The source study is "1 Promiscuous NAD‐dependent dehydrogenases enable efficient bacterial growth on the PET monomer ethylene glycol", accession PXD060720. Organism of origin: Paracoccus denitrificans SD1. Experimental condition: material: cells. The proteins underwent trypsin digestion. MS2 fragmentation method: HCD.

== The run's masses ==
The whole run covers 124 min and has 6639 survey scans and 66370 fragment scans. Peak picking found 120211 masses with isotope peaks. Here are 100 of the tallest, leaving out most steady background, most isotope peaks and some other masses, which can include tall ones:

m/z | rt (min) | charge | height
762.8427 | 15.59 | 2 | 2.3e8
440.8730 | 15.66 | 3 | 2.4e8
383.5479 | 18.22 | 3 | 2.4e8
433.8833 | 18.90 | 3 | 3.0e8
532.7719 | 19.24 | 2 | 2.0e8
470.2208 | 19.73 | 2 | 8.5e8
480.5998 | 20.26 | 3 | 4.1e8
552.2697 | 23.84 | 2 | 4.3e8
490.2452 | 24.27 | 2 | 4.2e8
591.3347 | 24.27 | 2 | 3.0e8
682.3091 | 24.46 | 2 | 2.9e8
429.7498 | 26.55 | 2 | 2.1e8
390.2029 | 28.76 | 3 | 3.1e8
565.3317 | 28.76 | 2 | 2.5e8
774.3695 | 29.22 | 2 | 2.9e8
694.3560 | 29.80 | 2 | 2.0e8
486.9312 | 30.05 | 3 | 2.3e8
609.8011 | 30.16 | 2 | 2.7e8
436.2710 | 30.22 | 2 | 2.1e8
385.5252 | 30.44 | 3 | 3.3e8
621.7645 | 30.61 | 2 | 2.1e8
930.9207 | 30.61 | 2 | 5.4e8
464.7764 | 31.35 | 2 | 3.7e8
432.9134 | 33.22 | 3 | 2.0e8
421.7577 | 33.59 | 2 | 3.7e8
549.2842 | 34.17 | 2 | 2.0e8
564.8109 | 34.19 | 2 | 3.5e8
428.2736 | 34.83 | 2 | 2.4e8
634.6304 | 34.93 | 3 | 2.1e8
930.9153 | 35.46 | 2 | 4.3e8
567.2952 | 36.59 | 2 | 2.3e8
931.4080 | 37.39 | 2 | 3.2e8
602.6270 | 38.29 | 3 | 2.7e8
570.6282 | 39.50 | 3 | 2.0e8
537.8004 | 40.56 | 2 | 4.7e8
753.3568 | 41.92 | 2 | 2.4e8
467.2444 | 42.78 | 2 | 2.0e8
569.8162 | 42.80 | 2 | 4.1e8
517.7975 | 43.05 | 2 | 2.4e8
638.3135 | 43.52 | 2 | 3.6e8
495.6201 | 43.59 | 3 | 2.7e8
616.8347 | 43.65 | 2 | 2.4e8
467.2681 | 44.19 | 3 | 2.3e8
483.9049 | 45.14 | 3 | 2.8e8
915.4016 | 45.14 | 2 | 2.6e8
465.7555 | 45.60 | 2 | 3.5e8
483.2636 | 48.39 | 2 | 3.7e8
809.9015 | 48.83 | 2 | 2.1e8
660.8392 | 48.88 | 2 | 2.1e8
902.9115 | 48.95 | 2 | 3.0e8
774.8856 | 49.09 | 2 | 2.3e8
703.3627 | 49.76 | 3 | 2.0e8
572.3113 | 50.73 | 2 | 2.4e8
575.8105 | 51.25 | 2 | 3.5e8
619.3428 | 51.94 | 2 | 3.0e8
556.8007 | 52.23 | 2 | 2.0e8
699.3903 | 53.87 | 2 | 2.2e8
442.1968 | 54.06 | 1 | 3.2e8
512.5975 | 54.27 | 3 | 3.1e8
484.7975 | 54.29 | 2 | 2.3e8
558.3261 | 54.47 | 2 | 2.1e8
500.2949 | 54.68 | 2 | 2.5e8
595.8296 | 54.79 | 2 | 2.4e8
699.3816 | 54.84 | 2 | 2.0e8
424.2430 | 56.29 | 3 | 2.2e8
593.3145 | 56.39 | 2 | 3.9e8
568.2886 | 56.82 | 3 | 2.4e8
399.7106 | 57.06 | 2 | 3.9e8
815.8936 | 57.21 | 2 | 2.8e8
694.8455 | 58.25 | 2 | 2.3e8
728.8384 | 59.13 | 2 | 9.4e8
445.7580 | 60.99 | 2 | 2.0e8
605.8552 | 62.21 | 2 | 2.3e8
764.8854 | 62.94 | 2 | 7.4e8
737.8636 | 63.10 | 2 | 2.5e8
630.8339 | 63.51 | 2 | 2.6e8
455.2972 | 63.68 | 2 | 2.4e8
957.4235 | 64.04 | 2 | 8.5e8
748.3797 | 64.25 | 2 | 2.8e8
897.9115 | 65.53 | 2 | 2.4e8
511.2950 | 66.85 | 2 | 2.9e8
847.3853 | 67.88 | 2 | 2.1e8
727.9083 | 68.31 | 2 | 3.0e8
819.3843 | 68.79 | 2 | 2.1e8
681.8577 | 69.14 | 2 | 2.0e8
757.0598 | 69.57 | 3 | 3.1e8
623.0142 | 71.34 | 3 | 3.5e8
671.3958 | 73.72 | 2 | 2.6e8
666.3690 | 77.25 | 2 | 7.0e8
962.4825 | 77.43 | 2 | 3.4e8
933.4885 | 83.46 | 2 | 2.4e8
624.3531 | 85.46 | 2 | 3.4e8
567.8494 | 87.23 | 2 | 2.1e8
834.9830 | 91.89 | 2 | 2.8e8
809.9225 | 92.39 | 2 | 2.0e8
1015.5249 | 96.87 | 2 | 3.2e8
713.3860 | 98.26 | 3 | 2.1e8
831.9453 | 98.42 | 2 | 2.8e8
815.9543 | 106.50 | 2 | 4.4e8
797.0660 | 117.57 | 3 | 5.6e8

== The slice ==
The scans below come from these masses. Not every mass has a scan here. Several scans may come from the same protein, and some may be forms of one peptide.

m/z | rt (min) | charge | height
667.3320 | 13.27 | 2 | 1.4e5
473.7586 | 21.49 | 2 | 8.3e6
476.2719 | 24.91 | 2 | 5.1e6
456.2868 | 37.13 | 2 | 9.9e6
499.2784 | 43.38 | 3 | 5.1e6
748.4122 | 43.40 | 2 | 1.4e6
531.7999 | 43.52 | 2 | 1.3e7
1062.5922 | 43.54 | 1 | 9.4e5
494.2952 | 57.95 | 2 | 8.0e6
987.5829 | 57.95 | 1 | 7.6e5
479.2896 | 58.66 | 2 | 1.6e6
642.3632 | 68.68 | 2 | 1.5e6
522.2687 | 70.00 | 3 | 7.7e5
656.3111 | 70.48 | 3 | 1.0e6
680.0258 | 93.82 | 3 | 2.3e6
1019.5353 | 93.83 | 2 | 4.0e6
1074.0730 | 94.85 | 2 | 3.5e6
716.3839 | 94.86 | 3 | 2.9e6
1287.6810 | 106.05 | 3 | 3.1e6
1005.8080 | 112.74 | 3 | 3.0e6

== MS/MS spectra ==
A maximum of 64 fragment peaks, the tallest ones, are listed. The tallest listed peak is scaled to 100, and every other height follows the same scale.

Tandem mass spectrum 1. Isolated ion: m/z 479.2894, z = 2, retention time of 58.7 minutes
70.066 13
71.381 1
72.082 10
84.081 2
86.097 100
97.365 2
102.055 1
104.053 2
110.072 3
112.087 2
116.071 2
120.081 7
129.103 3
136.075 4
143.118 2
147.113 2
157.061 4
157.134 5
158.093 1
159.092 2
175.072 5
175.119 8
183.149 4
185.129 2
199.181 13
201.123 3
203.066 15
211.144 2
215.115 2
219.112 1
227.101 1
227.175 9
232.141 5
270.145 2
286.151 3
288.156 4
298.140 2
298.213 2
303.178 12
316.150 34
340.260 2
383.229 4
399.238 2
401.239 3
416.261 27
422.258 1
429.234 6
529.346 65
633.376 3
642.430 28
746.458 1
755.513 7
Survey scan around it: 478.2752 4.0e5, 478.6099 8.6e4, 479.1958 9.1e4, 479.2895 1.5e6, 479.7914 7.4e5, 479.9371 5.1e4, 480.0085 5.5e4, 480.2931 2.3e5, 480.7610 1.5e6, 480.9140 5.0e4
Leading candidate: SDLIILAGR (prob. 90%)
Peaks accounted for: 86.097 is imm(L/I); 112.087 is imm(R-NH3); 157.134 is int LA-CO; 158.093 is y1-NH3+; 175.072 is a2+; 175.119 is y1+; 185.129 is int LA; 199.181 is int LI-CO; 203.066 is b2+; 215.115 is y2-NH3+; 227.175 is int LI; 232.141 is y2+; 286.151 is y3-NH3+; 288.156 is a3+; 298.140 is b3-H2O+; 298.213 is int ILA; 303.178 is y3+; 316.150 is b3+; 340.260 is int LII; 399.238 is y4-NH3+; 401.239 is a4+; 416.261 is y4+; 429.234 is b4+; 529.346 is y5+; 642.430 is y6+; 755.513 is y7+

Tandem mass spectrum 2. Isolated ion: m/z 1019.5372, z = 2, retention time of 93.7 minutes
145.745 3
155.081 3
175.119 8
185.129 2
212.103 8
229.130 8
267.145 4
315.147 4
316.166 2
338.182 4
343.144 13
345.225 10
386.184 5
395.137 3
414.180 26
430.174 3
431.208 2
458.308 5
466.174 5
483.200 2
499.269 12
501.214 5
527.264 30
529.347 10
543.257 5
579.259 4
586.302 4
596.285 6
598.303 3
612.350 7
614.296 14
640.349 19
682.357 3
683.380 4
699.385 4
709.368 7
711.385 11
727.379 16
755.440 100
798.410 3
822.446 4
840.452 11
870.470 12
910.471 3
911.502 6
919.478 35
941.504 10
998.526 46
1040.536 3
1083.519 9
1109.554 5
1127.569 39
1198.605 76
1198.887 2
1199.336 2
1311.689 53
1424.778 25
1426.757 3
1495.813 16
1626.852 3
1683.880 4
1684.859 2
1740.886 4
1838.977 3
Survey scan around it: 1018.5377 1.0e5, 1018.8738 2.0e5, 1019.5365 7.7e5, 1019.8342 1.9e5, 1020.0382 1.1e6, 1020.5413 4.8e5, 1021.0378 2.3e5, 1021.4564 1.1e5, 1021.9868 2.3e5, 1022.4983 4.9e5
Leading candidate: LSPGGMALLAEGADPEALGLR (prob. 99%)
Peaks accounted for: 155.081 is int PG; 175.119 is y1+; 185.129 is int AL; 212.103 is int PGG; 316.166 is int MAL; 343.144 is int PGGM; 345.225 is y3+; 414.180 is int PGGMA; 458.308 is y4+; 527.264 is int PGGMAL; 529.347 is y5+; 543.257 is b6+; 586.302 is a7+; 596.285 is b7-H2O+; 614.296 is b7+; 699.385 is a8+; 709.368 is b8-H2O+; 727.379 is b8+; 755.440 is y7+; 822.446 is b9-H2O+; 870.470 is y8+; 910.471 is y19-H2O++; 911.502 is b10+; 919.478 is y19++; 941.504 is y9+; 998.526 is y10+; 1040.536 is b11+; 1109.554 is y11-H2O+; 1127.569 is y11+; 1198.605 is y12+; 1311.689 is y13+; 1424.778 is y14+; 1495.813 is y15+; 1626.852 is y16+; 1683.880 is y17+; 1740.886 is y18+

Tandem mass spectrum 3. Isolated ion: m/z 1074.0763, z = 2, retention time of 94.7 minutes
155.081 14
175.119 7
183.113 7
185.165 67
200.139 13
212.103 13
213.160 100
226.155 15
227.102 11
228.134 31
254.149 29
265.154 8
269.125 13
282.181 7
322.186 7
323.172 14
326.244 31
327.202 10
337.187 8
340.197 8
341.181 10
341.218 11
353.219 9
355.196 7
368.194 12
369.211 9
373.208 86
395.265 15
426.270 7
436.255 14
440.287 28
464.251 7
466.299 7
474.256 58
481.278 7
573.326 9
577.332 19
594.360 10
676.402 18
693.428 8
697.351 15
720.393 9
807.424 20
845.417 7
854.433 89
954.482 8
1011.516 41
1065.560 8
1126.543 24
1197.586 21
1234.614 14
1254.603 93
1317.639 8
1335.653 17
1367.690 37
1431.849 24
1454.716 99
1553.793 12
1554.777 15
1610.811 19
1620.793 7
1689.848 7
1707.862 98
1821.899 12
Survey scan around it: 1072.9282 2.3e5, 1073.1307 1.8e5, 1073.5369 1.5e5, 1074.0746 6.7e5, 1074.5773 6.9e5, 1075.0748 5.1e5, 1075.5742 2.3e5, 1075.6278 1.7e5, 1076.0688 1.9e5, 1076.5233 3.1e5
Leading candidate: VILNPGVSLGADGFSFVTPEK (prob. 99%)
Peaks accounted for: 155.081 is int PG; 185.165 is a2+; 200.139 is int LN-CO; 212.103 is int NP; 213.160 is b2+; 227.102 is int PE; 228.134 is int LN; 254.149 is int PGV; 269.125 is int NPG; 326.244 is b3+; 341.181 is int PGVS; 341.218 is int ILN; 355.196 is y3-H2O+; 368.194 is int NPGV; 373.208 is y3+; 440.287 is b4+; 474.256 is y4+; 573.326 is y5+; 577.332 is b6-NH3+; 594.360 is b6+; 676.402 is b7-NH3+; 693.428 is b7+; 720.393 is y6+; 807.424 is y7+; 854.433 is y17++; 1011.516 is y9+; 1065.560 is prec-NH3++; 1126.543 is y10+; 1197.586 is y11+; 1254.603 is y12+; 1367.690 is y13+; 1454.716 is y14+; 1553.793 is y15+; 1610.811 is y16+; 1689.848 is y17-H2O+; 1707.862 is y17+; 1821.899 is y18+

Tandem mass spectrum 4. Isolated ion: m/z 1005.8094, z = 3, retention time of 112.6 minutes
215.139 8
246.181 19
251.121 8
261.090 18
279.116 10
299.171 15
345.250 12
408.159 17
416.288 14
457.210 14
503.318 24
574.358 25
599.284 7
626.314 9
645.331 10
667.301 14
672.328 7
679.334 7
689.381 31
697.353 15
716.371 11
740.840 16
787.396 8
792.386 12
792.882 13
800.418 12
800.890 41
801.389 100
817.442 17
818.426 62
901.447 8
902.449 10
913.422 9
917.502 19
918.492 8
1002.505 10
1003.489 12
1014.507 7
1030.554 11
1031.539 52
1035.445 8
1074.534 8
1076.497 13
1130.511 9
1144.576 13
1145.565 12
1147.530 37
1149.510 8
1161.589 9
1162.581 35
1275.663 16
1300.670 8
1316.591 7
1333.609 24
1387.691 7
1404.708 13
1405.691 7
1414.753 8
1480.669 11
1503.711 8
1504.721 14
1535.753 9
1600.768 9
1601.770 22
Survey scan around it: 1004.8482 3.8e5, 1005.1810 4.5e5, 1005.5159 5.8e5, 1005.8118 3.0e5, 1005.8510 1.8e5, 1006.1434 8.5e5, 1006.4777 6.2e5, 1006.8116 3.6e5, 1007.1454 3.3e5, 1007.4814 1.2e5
Leading candidate: no peptide assigned
Seems to contain ions of: TLIWNGPLGAFEIPPFDAATNAAAQEAAR (3+), giving 215.139 is b2+; 645.331 is y6+; 716.371 is y7+; 901.447 is y9+; 1144.576 is y12+; 1503.711 is y15+; 1600.768 is y16+

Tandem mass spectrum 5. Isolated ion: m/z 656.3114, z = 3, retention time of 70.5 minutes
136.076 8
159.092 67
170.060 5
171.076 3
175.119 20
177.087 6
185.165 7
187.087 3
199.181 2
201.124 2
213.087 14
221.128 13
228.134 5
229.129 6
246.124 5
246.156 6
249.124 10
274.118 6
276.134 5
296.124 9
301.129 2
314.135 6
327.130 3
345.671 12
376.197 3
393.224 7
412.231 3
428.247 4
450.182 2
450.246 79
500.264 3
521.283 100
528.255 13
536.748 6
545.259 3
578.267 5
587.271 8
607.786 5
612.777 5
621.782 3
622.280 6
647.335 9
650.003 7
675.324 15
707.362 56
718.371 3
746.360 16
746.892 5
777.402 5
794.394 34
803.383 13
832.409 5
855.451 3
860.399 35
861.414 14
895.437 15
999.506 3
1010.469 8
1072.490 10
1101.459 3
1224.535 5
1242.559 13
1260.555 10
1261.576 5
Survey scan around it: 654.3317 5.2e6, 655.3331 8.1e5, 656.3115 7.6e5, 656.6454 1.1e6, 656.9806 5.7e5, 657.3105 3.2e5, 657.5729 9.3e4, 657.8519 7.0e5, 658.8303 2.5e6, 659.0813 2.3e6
Leading candidate: GGIYHFAGGPDTSWAGFAR (prob. 99%)
Peaks accounted for: 136.076 is imm(Y); 159.092 is imm(W); 175.119 is y1+; 213.087 is int PD; 228.134 is b3+; 229.129 is y2-NH3+; 246.124 is int SW-CO; 246.156 is y2+; 274.118 is int SW; 276.134 is int FAG; 296.124 is int PDT-H2O; 301.129 is int YH; 314.135 is int PDT; 327.130 is int GGPD; 345.671 is y6-NH3++; 376.197 is y3-NH3+; 393.224 is y3+; 450.246 is y4+; 500.264 is a5+; 521.283 is y5+; 528.255 is b5+; 536.748 is b11++; 545.259 is y10-H2O++; 578.267 is b12-H2O++; 587.271 is b12++; 621.782 is b13-H2O++; 675.324 is b6+; 707.362 is y6+; 718.371 is a7+; 746.360 is b7+; 794.394 is y7+; 803.383 is b8+; 832.409 is a9+; 860.399 is b9+; 895.437 is y8+; 1010.469 is y9+; 1072.490 is b11+; 1242.559 is b13-H2O+; 1260.555 is b13+

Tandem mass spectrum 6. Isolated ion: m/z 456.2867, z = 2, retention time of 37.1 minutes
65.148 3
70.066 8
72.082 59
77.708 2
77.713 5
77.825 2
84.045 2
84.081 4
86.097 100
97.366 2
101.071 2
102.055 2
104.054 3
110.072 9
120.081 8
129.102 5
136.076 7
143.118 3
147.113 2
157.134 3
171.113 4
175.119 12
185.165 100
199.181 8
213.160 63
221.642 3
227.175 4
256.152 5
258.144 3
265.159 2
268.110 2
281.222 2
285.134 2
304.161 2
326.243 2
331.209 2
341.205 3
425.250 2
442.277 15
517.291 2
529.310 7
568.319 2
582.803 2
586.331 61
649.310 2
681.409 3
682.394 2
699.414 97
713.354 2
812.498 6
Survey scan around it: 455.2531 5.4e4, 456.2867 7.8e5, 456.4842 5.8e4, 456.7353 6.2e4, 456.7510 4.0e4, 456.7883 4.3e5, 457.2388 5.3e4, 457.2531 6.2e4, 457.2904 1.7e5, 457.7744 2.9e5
Leading candidate: VLLGSPAVR (prob. 99%)
Peaks accounted for: 70.066 is imm(P); 72.082 is imm(V); 86.097 is imm(L/I); 143.118 is int LG-CO; 171.113 is int LG; 175.119 is y1+; 185.165 is a2+; 199.181 is int LL-CO; 213.160 is b2+; 221.642 is y4++; 227.175 is int LL; 256.152 is y5-H2O++; 258.144 is int LGS; 265.159 is y5++; 326.243 is b3+; 341.205 is y7-H2O++; 425.250 is y4-NH3+; 442.277 is y4+; 529.310 is y5+; 568.319 is y6-H2O+; 586.331 is y6+; 681.409 is y7-H2O+; 682.394 is y7-NH3+; 699.414 is y7+; 812.498 is y8+

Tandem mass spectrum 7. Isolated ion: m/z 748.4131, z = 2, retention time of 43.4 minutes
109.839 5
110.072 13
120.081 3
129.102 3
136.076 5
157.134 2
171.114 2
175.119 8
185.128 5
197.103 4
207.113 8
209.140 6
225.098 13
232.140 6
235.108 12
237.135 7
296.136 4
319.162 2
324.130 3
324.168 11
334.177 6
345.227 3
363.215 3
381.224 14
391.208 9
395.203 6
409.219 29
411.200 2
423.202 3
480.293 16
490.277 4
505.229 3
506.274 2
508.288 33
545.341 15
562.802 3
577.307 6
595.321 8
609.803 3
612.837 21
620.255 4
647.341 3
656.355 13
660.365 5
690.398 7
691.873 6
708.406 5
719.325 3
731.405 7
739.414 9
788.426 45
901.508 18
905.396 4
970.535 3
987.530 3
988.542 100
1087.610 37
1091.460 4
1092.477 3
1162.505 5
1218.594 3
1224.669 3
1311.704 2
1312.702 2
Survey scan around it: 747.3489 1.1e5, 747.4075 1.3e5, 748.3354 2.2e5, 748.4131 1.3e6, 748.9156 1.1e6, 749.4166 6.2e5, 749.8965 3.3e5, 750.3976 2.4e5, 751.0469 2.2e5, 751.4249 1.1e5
Leading candidate: IASHVSIGADTVIGR (prob. 99%)
Peaks accounted for: 110.072 is imm(H); 157.134 is a2+; 171.114 is int IG; 175.119 is y1+; 185.128 is b2+; 197.103 is int SH-CO; 209.140 is int HV-CO; 225.098 is int SH; 232.140 is y2+; 237.135 is int HV; 296.136 is int ASH; 324.168 is int SHV; 345.227 is y3+; 381.224 is a4+; 391.208 is b4-H2O+; 395.203 is int ASHV; 409.219 is b4+; 411.200 is int SHVS; 480.293 is a5+; 490.277 is b5-H2O+; 508.288 is b5+; 545.341 is y5+; 577.307 is b6-H2O+; 595.321 is b6+; 612.837 is y12++; 656.355 is y13++; 660.365 is y6+; 690.398 is b7-H2O+; 691.873 is y14++; 708.406 is b7+; 731.405 is y7+; 739.414 is prec-H2O++; 788.426 is y8+; 901.508 is y9+; 970.535 is y10-H2O+; 988.542 is y10+; 1087.610 is y11+; 1224.669 is y12+; 1311.704 is y13+; 1312.702 is y13+ isotope

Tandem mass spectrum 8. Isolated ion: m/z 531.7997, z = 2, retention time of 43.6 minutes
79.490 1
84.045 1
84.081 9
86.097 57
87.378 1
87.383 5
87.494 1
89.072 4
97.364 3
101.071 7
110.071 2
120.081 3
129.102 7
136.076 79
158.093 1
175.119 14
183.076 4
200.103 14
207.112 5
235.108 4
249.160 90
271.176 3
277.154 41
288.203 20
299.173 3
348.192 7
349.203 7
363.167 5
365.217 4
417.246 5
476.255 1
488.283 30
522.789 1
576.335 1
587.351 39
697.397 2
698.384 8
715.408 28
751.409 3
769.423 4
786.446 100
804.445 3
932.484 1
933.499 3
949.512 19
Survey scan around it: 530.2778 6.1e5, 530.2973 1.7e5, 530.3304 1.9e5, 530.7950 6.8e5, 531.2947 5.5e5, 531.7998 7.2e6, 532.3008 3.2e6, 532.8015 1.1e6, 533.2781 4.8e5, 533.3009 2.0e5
Leading candidate: LYAQVAELR (prob. 99%)
Peaks accounted for: 84.045 is imm(E-H2O); 86.097 is imm(L/I); 101.071 is imm(Q); 136.076 is imm(Y); 158.093 is y1-NH3+; 175.119 is y1+; 200.103 is int AQ; 207.112 is int YA-CO; 235.108 is int YA; 249.160 is a2+; 271.176 is y2-NH3+; 277.154 is b2+; 288.203 is y2+; 299.173 is int AQV; 348.192 is b3+; 349.203 is y6-H2O++; 363.167 is int YAQ; 417.246 is y3+; 476.255 is b4+; 488.283 is y4+; 587.351 is y5+; 697.397 is y6-H2O+; 698.384 is y6-NH3+; 715.408 is y6+; 769.423 is y7-NH3+; 786.446 is y7+; 932.484 is y8-NH3+; 949.512 is y8+

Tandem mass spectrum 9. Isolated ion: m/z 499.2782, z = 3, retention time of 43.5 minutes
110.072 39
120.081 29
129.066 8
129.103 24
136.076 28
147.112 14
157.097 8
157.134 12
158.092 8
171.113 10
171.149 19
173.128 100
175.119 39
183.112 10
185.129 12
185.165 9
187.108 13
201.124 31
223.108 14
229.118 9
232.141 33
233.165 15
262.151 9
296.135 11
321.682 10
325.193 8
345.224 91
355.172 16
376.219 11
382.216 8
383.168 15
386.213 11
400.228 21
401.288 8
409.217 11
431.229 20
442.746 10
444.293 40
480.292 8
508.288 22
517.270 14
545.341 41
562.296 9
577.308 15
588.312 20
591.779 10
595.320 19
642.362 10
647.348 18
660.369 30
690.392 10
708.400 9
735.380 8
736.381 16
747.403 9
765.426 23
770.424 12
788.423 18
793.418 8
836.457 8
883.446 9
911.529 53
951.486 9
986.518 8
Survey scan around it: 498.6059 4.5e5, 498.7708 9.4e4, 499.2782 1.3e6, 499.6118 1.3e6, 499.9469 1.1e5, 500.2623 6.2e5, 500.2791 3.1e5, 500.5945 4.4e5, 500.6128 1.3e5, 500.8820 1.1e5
The same neutral mass as scan 7, in a different charge state and at about the same time. The peaks in common include that scan's b6+, b7+, y1+, y2+, y3+, y5+, y6+ and y8+.
Leading candidate: IASHVSIGADTVIGR (prob. 99%)
Peaks accounted for: 110.072 is imm(H); 129.066 is int GA; 157.134 is a2+; 158.092 is y1-NH3+; 171.113 is int IG; 173.128 is int SI-CO; 175.119 is y1+; 183.112 is int SI-H2O; 185.129 is b2+; 187.108 is int VS; 201.124 is int SI; 232.141 is y2+; 296.135 is int ASH; 321.682 is y6-H2O++; 345.224 is y3+; 409.217 is b4+; 442.746 is y9-NH3++; 444.293 is y4+; 480.292 is a5+; 508.288 is b5+; 545.341 is y5+; 577.308 is b6-H2O+; 595.320 is b6+; 642.362 is y6-H2O+; 647.348 is y13-H2O++; 660.369 is y6+; 690.392 is b7-H2O+; 708.400 is b7+; 765.426 is b8+; 770.424 is y8-H2O+; 788.423 is y8+; 836.457 is b9+; 951.486 is b10+

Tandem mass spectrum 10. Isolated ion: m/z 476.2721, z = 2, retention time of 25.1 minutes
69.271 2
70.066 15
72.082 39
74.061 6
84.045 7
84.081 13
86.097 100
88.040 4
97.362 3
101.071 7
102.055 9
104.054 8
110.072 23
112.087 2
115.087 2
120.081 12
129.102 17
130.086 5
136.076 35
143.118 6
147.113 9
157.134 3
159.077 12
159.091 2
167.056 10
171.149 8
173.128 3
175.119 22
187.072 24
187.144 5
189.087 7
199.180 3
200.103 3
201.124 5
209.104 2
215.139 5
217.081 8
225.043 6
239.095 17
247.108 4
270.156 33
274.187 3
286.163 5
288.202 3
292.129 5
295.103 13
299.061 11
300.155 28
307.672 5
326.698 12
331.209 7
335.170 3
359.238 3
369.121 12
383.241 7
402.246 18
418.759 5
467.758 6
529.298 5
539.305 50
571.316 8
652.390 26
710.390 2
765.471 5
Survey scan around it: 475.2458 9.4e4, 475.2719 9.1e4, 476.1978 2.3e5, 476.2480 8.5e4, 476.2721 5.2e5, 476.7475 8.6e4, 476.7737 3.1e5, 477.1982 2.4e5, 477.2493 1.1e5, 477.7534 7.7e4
Leading candidate: DALIHAGVR (prob. 99%)
Peaks accounted for: 72.082 is imm(V); 86.097 is imm(L/I); 88.040 is a1+; 110.072 is imm(H); 112.087 is imm(R-NH3); 159.077 is a2+; 175.119 is y1+; 187.072 is b2+; 209.104 is int HA; 270.156 is y5++; 274.187 is y2+; 300.155 is b3+; 326.698 is y6++; 331.209 is y3+; 383.241 is y7++; 402.246 is y4+; 418.759 is y8++; 467.758 is prec-NH3++; 539.305 is y5+; 652.390 is y6+; 765.471 is y7+

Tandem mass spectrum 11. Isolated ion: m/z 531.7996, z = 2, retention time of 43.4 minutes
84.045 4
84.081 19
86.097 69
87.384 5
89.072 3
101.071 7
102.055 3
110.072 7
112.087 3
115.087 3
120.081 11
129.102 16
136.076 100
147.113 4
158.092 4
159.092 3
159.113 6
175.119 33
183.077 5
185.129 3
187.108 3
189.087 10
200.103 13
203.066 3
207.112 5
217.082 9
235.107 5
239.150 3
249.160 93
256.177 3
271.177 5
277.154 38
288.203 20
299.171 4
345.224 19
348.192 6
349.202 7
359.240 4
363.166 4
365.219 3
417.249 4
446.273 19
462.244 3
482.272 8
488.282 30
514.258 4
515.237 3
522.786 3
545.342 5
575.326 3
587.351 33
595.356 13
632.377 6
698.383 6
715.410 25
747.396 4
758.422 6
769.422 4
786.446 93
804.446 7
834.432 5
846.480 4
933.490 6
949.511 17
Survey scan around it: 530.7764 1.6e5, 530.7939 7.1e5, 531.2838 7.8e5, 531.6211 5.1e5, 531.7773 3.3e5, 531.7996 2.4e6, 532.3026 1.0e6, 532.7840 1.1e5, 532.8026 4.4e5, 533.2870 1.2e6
Same precursor as scan 8 and at about the same time. The peaks in common include scan 8's y1+, y2+, y3+, y4+, y5+, y6+, y7+ and y8+.
Leading candidate: LYAQVAELR (prob. 99%)
Peaks accounted for: 84.045 is imm(E-H2O); 86.097 is imm(L/I); 101.071 is imm(Q); 102.055 is imm(E); 112.087 is imm(R-NH3); 136.076 is imm(Y); 158.092 is y1-NH3+; 175.119 is y1+; 200.103 is int AQ; 207.112 is int YA-CO; 235.107 is int YA; 249.160 is a2+; 271.177 is y2-NH3+; 277.154 is b2+; 288.203 is y2+; 299.171 is int AQV; 348.192 is b3+; 349.202 is y6-H2O++; 363.166 is int YAQ; 417.249 is y3+; 488.282 is y4+; 587.351 is y5+; 698.383 is y6-NH3+; 715.410 is y6+; 769.422 is y7-NH3+; 786.446 is y7+; 949.511 is y8+

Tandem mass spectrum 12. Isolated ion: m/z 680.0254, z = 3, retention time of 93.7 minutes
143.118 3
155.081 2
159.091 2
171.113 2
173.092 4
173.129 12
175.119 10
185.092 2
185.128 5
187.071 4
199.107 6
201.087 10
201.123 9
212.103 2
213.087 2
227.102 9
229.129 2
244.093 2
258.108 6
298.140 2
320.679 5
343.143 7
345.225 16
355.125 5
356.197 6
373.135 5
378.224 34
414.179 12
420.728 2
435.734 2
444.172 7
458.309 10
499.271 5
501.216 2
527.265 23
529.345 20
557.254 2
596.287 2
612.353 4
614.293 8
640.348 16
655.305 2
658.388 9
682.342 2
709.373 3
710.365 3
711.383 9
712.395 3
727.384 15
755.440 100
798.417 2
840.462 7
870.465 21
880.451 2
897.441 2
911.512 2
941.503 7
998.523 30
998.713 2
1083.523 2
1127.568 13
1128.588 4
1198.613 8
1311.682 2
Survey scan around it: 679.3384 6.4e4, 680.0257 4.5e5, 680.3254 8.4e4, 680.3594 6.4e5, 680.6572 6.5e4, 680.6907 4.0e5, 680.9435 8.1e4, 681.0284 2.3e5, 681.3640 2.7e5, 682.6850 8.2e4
The same neutral mass as scan 2, in a different charge state and at about the same time. The peaks in common include that scan's y5+, y7+, y8+, y9+, y10+, y11+, y12+ and y13+.
Leading candidate: LSPGGMALLAEGADPEALGLR (prob. 99%)
Peaks accounted for: 143.118 is int LG-CO; 155.081 is int PG; 171.113 is int LG; 173.092 is int AE-CO; 173.129 is a2+; 175.119 is y1+; 185.092 is int SP; 185.128 is int AL; 187.071 is int EG; 199.107 is int PE-CO; 201.087 is int AE; 201.123 is b2+; 212.103 is int PGG; 213.087 is int DP; 227.102 is int PE; 244.093 is int GAD; 258.108 is int AEG; 298.140 is int PEA; 343.143 is int PGGM; 345.225 is y3+; 373.135 is int EGAD; 378.224 is y7++; 414.179 is int PGGMA; 435.734 is y8++; 458.309 is y4+; 527.265 is int PGGMAL; 529.345 is y5+; 596.287 is b7-H2O+; 614.293 is b7+; 658.388 is y6+; 709.373 is b8-H2O+; 727.384 is b8+; 755.440 is y7+; 840.462 is b9+; 870.465 is y8+; 941.503 is y9+; 998.523 is y10+; 1127.568 is y11+; 1198.613 is y12+; 1311.682 is y13+

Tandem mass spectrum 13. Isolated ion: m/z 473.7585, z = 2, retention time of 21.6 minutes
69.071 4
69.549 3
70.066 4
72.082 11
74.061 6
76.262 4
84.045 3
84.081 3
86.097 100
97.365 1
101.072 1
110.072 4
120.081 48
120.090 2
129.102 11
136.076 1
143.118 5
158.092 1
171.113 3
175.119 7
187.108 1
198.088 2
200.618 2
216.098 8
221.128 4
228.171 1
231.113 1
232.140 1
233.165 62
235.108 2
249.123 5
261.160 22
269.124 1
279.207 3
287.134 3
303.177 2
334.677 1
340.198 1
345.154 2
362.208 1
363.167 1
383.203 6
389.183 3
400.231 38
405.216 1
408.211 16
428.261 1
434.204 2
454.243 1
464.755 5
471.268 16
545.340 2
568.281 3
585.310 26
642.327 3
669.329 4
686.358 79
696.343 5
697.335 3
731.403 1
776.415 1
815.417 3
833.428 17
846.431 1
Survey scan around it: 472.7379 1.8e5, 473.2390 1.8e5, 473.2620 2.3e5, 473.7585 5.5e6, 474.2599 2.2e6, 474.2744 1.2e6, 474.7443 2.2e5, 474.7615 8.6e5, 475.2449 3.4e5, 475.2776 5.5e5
Leading candidate: IFTNAPAGR (prob. 99%)
Peaks accounted for: 70.066 is imm(P); 74.061 is imm(T); 86.097 is imm(L/I); 120.081 is imm(F); 158.092 is y1-NH3+; 175.119 is y1+; 198.088 is int TN-H2O; 200.618 is y4++; 216.098 is int TN; 221.128 is int FT-CO; 231.113 is int FT-H2O; 232.140 is y2+; 233.165 is a2+; 249.123 is int FT; 261.160 is b2+; 269.124 is int TNA-H2O; 287.134 is int TNA; 303.177 is y3+; 334.677 is y7-H2O++; 345.154 is int FTN-H2O; 362.208 is b3+; 363.167 is int FTN; 383.203 is y4-NH3+; 400.231 is y4+; 408.211 is y8-H2O++; 434.204 is int FTNA; 454.243 is y5-NH3+; 464.755 is prec-H2O++; 471.268 is y5+; 568.281 is y6-NH3+; 585.310 is y6+; 669.329 is y7-NH3+; 686.358 is y7+; 815.417 is y8-H2O+; 833.428 is y8+

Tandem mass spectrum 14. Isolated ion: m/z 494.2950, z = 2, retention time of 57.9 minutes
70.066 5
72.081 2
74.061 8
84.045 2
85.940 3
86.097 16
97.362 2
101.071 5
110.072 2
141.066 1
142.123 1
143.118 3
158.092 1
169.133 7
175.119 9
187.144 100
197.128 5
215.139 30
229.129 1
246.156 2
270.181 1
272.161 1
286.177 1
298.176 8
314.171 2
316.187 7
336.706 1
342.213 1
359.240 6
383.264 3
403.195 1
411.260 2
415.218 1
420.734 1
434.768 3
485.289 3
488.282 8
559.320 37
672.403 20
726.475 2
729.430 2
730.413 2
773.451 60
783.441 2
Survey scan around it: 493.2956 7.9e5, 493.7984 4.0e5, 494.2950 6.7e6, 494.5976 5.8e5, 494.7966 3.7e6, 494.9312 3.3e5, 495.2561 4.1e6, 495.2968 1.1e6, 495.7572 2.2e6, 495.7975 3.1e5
Leading candidate: TLTIAELAR (prob. 99%)
Peaks accounted for: 74.061 is a1+; 84.045 is imm(E-H2O); 86.097 is imm(L/I); 158.092 is y1-NH3+; 175.119 is y1+; 187.144 is a2+; 197.128 is b2-H2O+; 215.139 is b2+; 229.129 is y2-NH3+; 246.156 is y2+; 286.177 is int TIA; 298.176 is b3-H2O+; 314.171 is int IAE; 316.187 is b3+; 336.706 is y6++; 342.213 is y3-NH3+; 359.240 is y3+; 411.260 is b4-H2O+; 415.218 is int TIAE; 434.768 is y8-H2O++; 485.289 is prec-H2O++; 488.282 is y4+; 559.320 is y5+; 672.403 is y6+; 773.451 is y7+

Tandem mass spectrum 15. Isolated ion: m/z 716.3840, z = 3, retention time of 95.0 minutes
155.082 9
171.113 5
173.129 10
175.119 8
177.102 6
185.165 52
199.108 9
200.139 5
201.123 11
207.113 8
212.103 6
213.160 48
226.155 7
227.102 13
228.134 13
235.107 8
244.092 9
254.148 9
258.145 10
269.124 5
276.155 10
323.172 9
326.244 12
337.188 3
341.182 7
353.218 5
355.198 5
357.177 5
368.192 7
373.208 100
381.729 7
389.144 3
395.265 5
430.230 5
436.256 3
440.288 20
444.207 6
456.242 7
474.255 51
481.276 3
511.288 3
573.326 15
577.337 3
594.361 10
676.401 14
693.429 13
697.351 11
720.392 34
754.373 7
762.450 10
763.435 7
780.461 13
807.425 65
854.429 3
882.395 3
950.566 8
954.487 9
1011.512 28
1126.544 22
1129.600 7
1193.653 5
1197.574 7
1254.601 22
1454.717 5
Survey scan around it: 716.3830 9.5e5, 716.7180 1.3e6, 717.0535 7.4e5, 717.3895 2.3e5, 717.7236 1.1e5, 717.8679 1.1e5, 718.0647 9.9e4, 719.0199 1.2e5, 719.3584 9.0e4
The same neutral mass as scan 3, at another charge and at about the same time. Recurring here: that scan's y6+, y7+, y9+, y10+, y11+, y12+, y14+ and y17++.
Leading candidate: VILNPGVSLGADGFSFVTPEK (prob. 99%)
Peaks accounted for: 155.082 is int PG; 171.113 is int LG; 173.129 is int SL-CO; 185.165 is a2+; 199.108 is int TP; 200.139 is int LN-CO; 201.123 is int SL; 207.113 is int FS-CO; 212.103 is int NP; 213.160 is b2+; 227.102 is int PE; 228.134 is int LN; 235.107 is int FS; 244.092 is int GAD; 254.148 is int PGV; 258.145 is y2-H2O+; 269.124 is int NPG; 276.155 is y2+; 326.244 is b3+; 341.182 is int PGVS; 355.198 is y3-H2O+; 357.177 is int LGAD; 368.192 is int NPGV; 373.208 is y3+; 440.288 is b4+; 456.242 is y4-H2O+; 474.255 is y4+; 511.288 is int PGVSLG; 573.326 is y5+; 577.337 is b6-NH3+; 594.361 is b6+; 676.401 is b7-NH3+; 693.429 is b7+; 720.392 is y6+; 762.450 is b8-H2O+; 763.435 is b8-NH3+; 780.461 is b8+; 807.425 is y7+; 854.429 is y17++; 950.566 is b10+; 954.487 is y8+; 1011.512 is y9+; 1126.544 is y10+; 1193.653 is b13+; 1197.574 is y11+; 1254.601 is y12+; 1454.717 is y14+

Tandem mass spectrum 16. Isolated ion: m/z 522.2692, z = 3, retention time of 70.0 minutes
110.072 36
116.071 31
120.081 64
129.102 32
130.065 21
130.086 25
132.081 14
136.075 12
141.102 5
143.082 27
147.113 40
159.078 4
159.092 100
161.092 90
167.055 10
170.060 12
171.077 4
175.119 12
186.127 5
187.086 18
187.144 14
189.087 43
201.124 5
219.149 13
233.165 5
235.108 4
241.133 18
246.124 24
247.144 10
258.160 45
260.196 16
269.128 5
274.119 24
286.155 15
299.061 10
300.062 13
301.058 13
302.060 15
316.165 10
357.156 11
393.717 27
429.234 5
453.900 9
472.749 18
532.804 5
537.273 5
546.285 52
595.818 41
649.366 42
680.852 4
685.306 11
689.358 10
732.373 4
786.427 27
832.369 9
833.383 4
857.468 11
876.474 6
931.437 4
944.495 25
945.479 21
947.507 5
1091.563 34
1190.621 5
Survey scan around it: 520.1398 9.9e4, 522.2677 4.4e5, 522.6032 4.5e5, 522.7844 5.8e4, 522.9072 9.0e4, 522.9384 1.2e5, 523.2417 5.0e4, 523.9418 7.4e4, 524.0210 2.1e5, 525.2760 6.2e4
Leading candidate: TSWVFSAHGANFLK (prob. 99%)
Peaks accounted for: 110.072 is imm(H); 120.081 is imm(F); 129.102 is y1-H2O+; 130.086 is y1-NH3+; 147.113 is y1+; 159.078 is int SA; 159.092 is imm(W); 161.092 is a2+; 171.077 is b2-H2O+; 189.087 is b2+; 219.149 is int VF-CO; 235.108 is int FS; 246.124 is int SW-CO; 247.144 is int VF; 258.160 is int WV-CO; 260.196 is y2+; 274.119 is int SW; 286.155 is int WV; 357.156 is b3-H2O+; 393.717 is y7++; 429.234 is y8++; 472.749 is y9++; 546.285 is y10++; 595.818 is y11++; 649.366 is y6+; 732.373 is y13++; 786.427 is y7+; 857.468 is y8+; 944.495 is y9+; 1091.563 is y10+; 1190.621 is y11+

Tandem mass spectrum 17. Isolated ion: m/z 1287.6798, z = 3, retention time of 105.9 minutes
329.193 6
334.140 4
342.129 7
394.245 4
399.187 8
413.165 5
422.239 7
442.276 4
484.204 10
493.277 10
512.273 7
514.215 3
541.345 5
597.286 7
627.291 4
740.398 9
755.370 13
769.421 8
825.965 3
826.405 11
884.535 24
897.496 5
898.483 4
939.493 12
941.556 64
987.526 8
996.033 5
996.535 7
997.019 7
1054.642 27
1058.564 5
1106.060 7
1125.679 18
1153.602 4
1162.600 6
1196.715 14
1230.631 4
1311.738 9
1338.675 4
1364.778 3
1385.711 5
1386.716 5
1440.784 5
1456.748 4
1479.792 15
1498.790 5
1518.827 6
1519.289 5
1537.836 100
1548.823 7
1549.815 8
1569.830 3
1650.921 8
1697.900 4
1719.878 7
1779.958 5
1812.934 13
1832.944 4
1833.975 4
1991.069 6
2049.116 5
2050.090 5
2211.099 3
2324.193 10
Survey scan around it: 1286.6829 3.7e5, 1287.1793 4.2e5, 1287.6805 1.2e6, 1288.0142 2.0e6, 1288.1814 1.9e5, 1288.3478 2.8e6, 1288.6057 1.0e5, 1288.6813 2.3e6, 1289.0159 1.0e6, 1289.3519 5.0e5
Leading candidate: AFDPGPGIAPGIHPSAVIDPTAELPEDAAIGPFVVIGPR (prob. 99%)
Peaks accounted for: 329.193 is y3+; 334.140 is b3+; 342.129 is int PED; 394.245 is y7++; 399.187 is int PTAE; 413.165 is int PEDA; 422.239 is int PGPGI; 442.276 is y4+; 484.204 is int PEDAA; 493.277 is int PGPGIA; 512.273 is int PTAEL; 541.345 is y5+; 597.286 is int PEDAAI; 755.370 is b8+; 769.421 is y15++; 825.965 is y16++; 826.405 is b9+; 884.535 is y8+; 941.556 is y9+; 997.019 is b21-H2O++; 1054.642 is y10+; 1106.060 is b23++; 1125.679 is y11+; 1153.602 is b24-H2O++; 1162.600 is b24++; 1196.715 is y12+; 1230.631 is b13+; 1311.738 is y13+; 1440.784 is y14+; 1537.836 is y15+; 1650.921 is y16+; 1697.900 is b18+; 1779.958 is y17+; 1812.934 is b19+; 1833.975 is y18-NH3+; 2049.116 is y20+; 2211.099 is b23+; 2324.193 is b24+

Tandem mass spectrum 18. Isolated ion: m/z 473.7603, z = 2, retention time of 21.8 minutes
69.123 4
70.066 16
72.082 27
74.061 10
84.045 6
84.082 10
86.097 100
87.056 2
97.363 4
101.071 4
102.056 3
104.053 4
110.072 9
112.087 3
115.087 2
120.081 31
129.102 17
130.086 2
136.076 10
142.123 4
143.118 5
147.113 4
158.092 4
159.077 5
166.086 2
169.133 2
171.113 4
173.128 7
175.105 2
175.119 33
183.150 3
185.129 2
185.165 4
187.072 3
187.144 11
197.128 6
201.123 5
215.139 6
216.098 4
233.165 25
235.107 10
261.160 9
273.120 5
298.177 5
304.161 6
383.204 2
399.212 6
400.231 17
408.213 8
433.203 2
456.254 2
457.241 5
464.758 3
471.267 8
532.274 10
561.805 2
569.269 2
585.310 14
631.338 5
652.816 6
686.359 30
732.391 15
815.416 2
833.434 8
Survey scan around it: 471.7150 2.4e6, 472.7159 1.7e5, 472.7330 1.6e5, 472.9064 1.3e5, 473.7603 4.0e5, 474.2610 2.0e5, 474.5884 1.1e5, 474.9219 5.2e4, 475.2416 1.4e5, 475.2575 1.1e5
The same precursor as scan 13 and at about the same time. The peaks in common include that scan's b2+, y1+, y4+, y5+, y6+, y7+ and y8+.
Leading candidate: IFTNAPAGR (prob. 99%)
Peaks accounted for: 70.066 is imm(P); 74.061 is imm(T); 86.097 is imm(L/I); 87.056 is imm(N); 112.087 is imm(R-NH3); 120.081 is imm(F); 158.092 is y1-NH3+; 175.119 is y1+; 216.098 is int TN; 233.165 is a2+; 261.160 is b2+; 383.204 is y4-NH3+; 400.231 is y4+; 408.213 is y8-H2O++; 464.758 is prec-H2O++; 471.267 is y5+; 585.310 is y6+; 686.359 is y7+; 815.416 is y8-H2O+; 833.434 is y8+

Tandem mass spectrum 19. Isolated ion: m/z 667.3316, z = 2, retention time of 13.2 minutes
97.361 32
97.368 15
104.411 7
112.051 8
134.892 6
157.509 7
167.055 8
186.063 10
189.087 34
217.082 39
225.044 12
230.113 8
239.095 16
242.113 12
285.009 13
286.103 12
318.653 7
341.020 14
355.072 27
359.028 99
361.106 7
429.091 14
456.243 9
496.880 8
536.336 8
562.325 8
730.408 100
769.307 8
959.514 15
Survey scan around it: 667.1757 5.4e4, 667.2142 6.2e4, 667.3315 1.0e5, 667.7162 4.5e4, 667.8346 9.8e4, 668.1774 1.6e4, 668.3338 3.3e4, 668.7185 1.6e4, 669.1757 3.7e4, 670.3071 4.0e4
Leading candidate: SESATQPASTVAGK (prob. 90%)
Peaks accounted for: 189.087 is a2+; 217.082 is b2+; 286.103 is b3-H2O+; 456.243 is int PASTV; 562.325 is y6+; 730.408 is y8+; 959.514 is y10+

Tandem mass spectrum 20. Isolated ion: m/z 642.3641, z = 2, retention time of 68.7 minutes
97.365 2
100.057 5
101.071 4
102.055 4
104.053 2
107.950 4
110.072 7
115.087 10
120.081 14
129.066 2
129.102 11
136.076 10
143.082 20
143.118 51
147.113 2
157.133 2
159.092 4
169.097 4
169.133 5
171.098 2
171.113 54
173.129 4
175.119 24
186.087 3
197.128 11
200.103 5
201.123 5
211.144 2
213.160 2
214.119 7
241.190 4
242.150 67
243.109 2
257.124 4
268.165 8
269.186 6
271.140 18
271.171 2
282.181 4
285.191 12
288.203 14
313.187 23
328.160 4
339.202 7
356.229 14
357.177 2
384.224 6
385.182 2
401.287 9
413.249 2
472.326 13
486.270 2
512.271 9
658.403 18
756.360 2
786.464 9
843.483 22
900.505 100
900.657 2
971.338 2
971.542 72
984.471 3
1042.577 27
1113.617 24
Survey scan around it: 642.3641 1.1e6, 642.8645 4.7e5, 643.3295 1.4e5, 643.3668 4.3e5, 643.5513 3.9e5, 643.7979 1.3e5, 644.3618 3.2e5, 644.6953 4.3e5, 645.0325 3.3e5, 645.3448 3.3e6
Leading candidate: GIAAAGGQWAILR (prob. 99%)
Peaks accounted for: 101.071 is imm(Q); 115.087 is int AA-CO; 129.066 is int AG; 143.082 is int AA; 143.118 is a2+; 159.092 is imm(W); 171.113 is b2+; 175.119 is y1+; 186.087 is int GQ; 200.103 is int AAG; 214.119 is int AAA; 242.150 is b3+; 243.109 is int GGQ; 257.124 is int AAGG; 271.140 is int AAAG; 285.191 is a4+; 288.203 is y2+; 313.187 is b4+; 356.229 is a5+; 384.224 is b5+; 401.287 is y3+; 472.326 is y4+; 486.270 is y9++; 658.403 is y5+; 786.464 is y6+; 843.483 is y7+; 900.505 is y8+; 971.542 is y9+; 1042.577 is y10+; 1113.617 is y11+

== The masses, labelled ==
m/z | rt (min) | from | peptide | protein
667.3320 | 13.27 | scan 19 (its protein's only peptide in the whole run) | SESATQPASTVAGK | Rhamnosyl transferase (A1B3K5) (rests on one peptide)
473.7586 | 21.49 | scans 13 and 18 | IFTNAPAGR | lpxD
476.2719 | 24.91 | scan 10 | DALIHAGVR | lpxD
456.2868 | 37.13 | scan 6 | VLLGSPAVR | lpxD
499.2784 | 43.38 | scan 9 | IASHVSIGADTVIGR | lpxD
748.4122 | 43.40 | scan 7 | IASHVSIGADTVIGR | lpxD
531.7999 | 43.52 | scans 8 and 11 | LYAQVAELR | lpxD
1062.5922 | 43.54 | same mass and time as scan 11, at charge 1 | LYAQVAELR | lpxD
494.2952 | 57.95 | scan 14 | TLTIAELAR | lpxD
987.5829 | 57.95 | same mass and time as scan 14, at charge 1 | TLTIAELAR | lpxD
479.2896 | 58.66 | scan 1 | SDLIILAGR | -
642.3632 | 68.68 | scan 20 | GIAAAGGQWAILR | dTDP-4-dehydrorhamnose reductase (A1B3W8)
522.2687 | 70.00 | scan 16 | TSWVFSAHGANFLK | dTDP-4-dehydrorhamnose reductase (A1B3W8)
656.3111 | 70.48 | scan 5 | GGIYHFAGGPDTSWAGFAR | dTDP-4-dehydrorhamnose reductase (A1B3W8)
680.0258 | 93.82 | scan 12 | LSPGGMALLAEGADPEALGLR | lpxD
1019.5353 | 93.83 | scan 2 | LSPGGMALLAEGADPEALGLR | lpxD
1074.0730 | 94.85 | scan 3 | VILNPGVSLGADGFSFVTPEK | lpxD
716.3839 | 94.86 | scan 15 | VILNPGVSLGADGFSFVTPEK | lpxD
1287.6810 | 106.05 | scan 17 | AFDPGPGIAPGIHPSAVIDPTAELPEDAAIGPFVVIGPR | lpxD
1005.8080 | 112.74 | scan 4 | no label | -

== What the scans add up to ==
- Scans 2, 3, 6, 7, 8, 9, 10, 11, 12, 13, 14, 15, 17 and 18: 9 peptides of UDP-3-O-acylglucosamine N-acyltransferase (lpxD, A1B1F2). These scans cover residues 2-10, 50-70, 88-126, 135-158, 169-189, 309-326 and 343-351 of its 364 residues.
- Scans 5, 16 and 20: 3 peptides of dTDP-4-dehydrorhamnose reductase (Pden_2120, A1B3W8). These scans cover residues 132-158 and 204-222 of its 283 residues.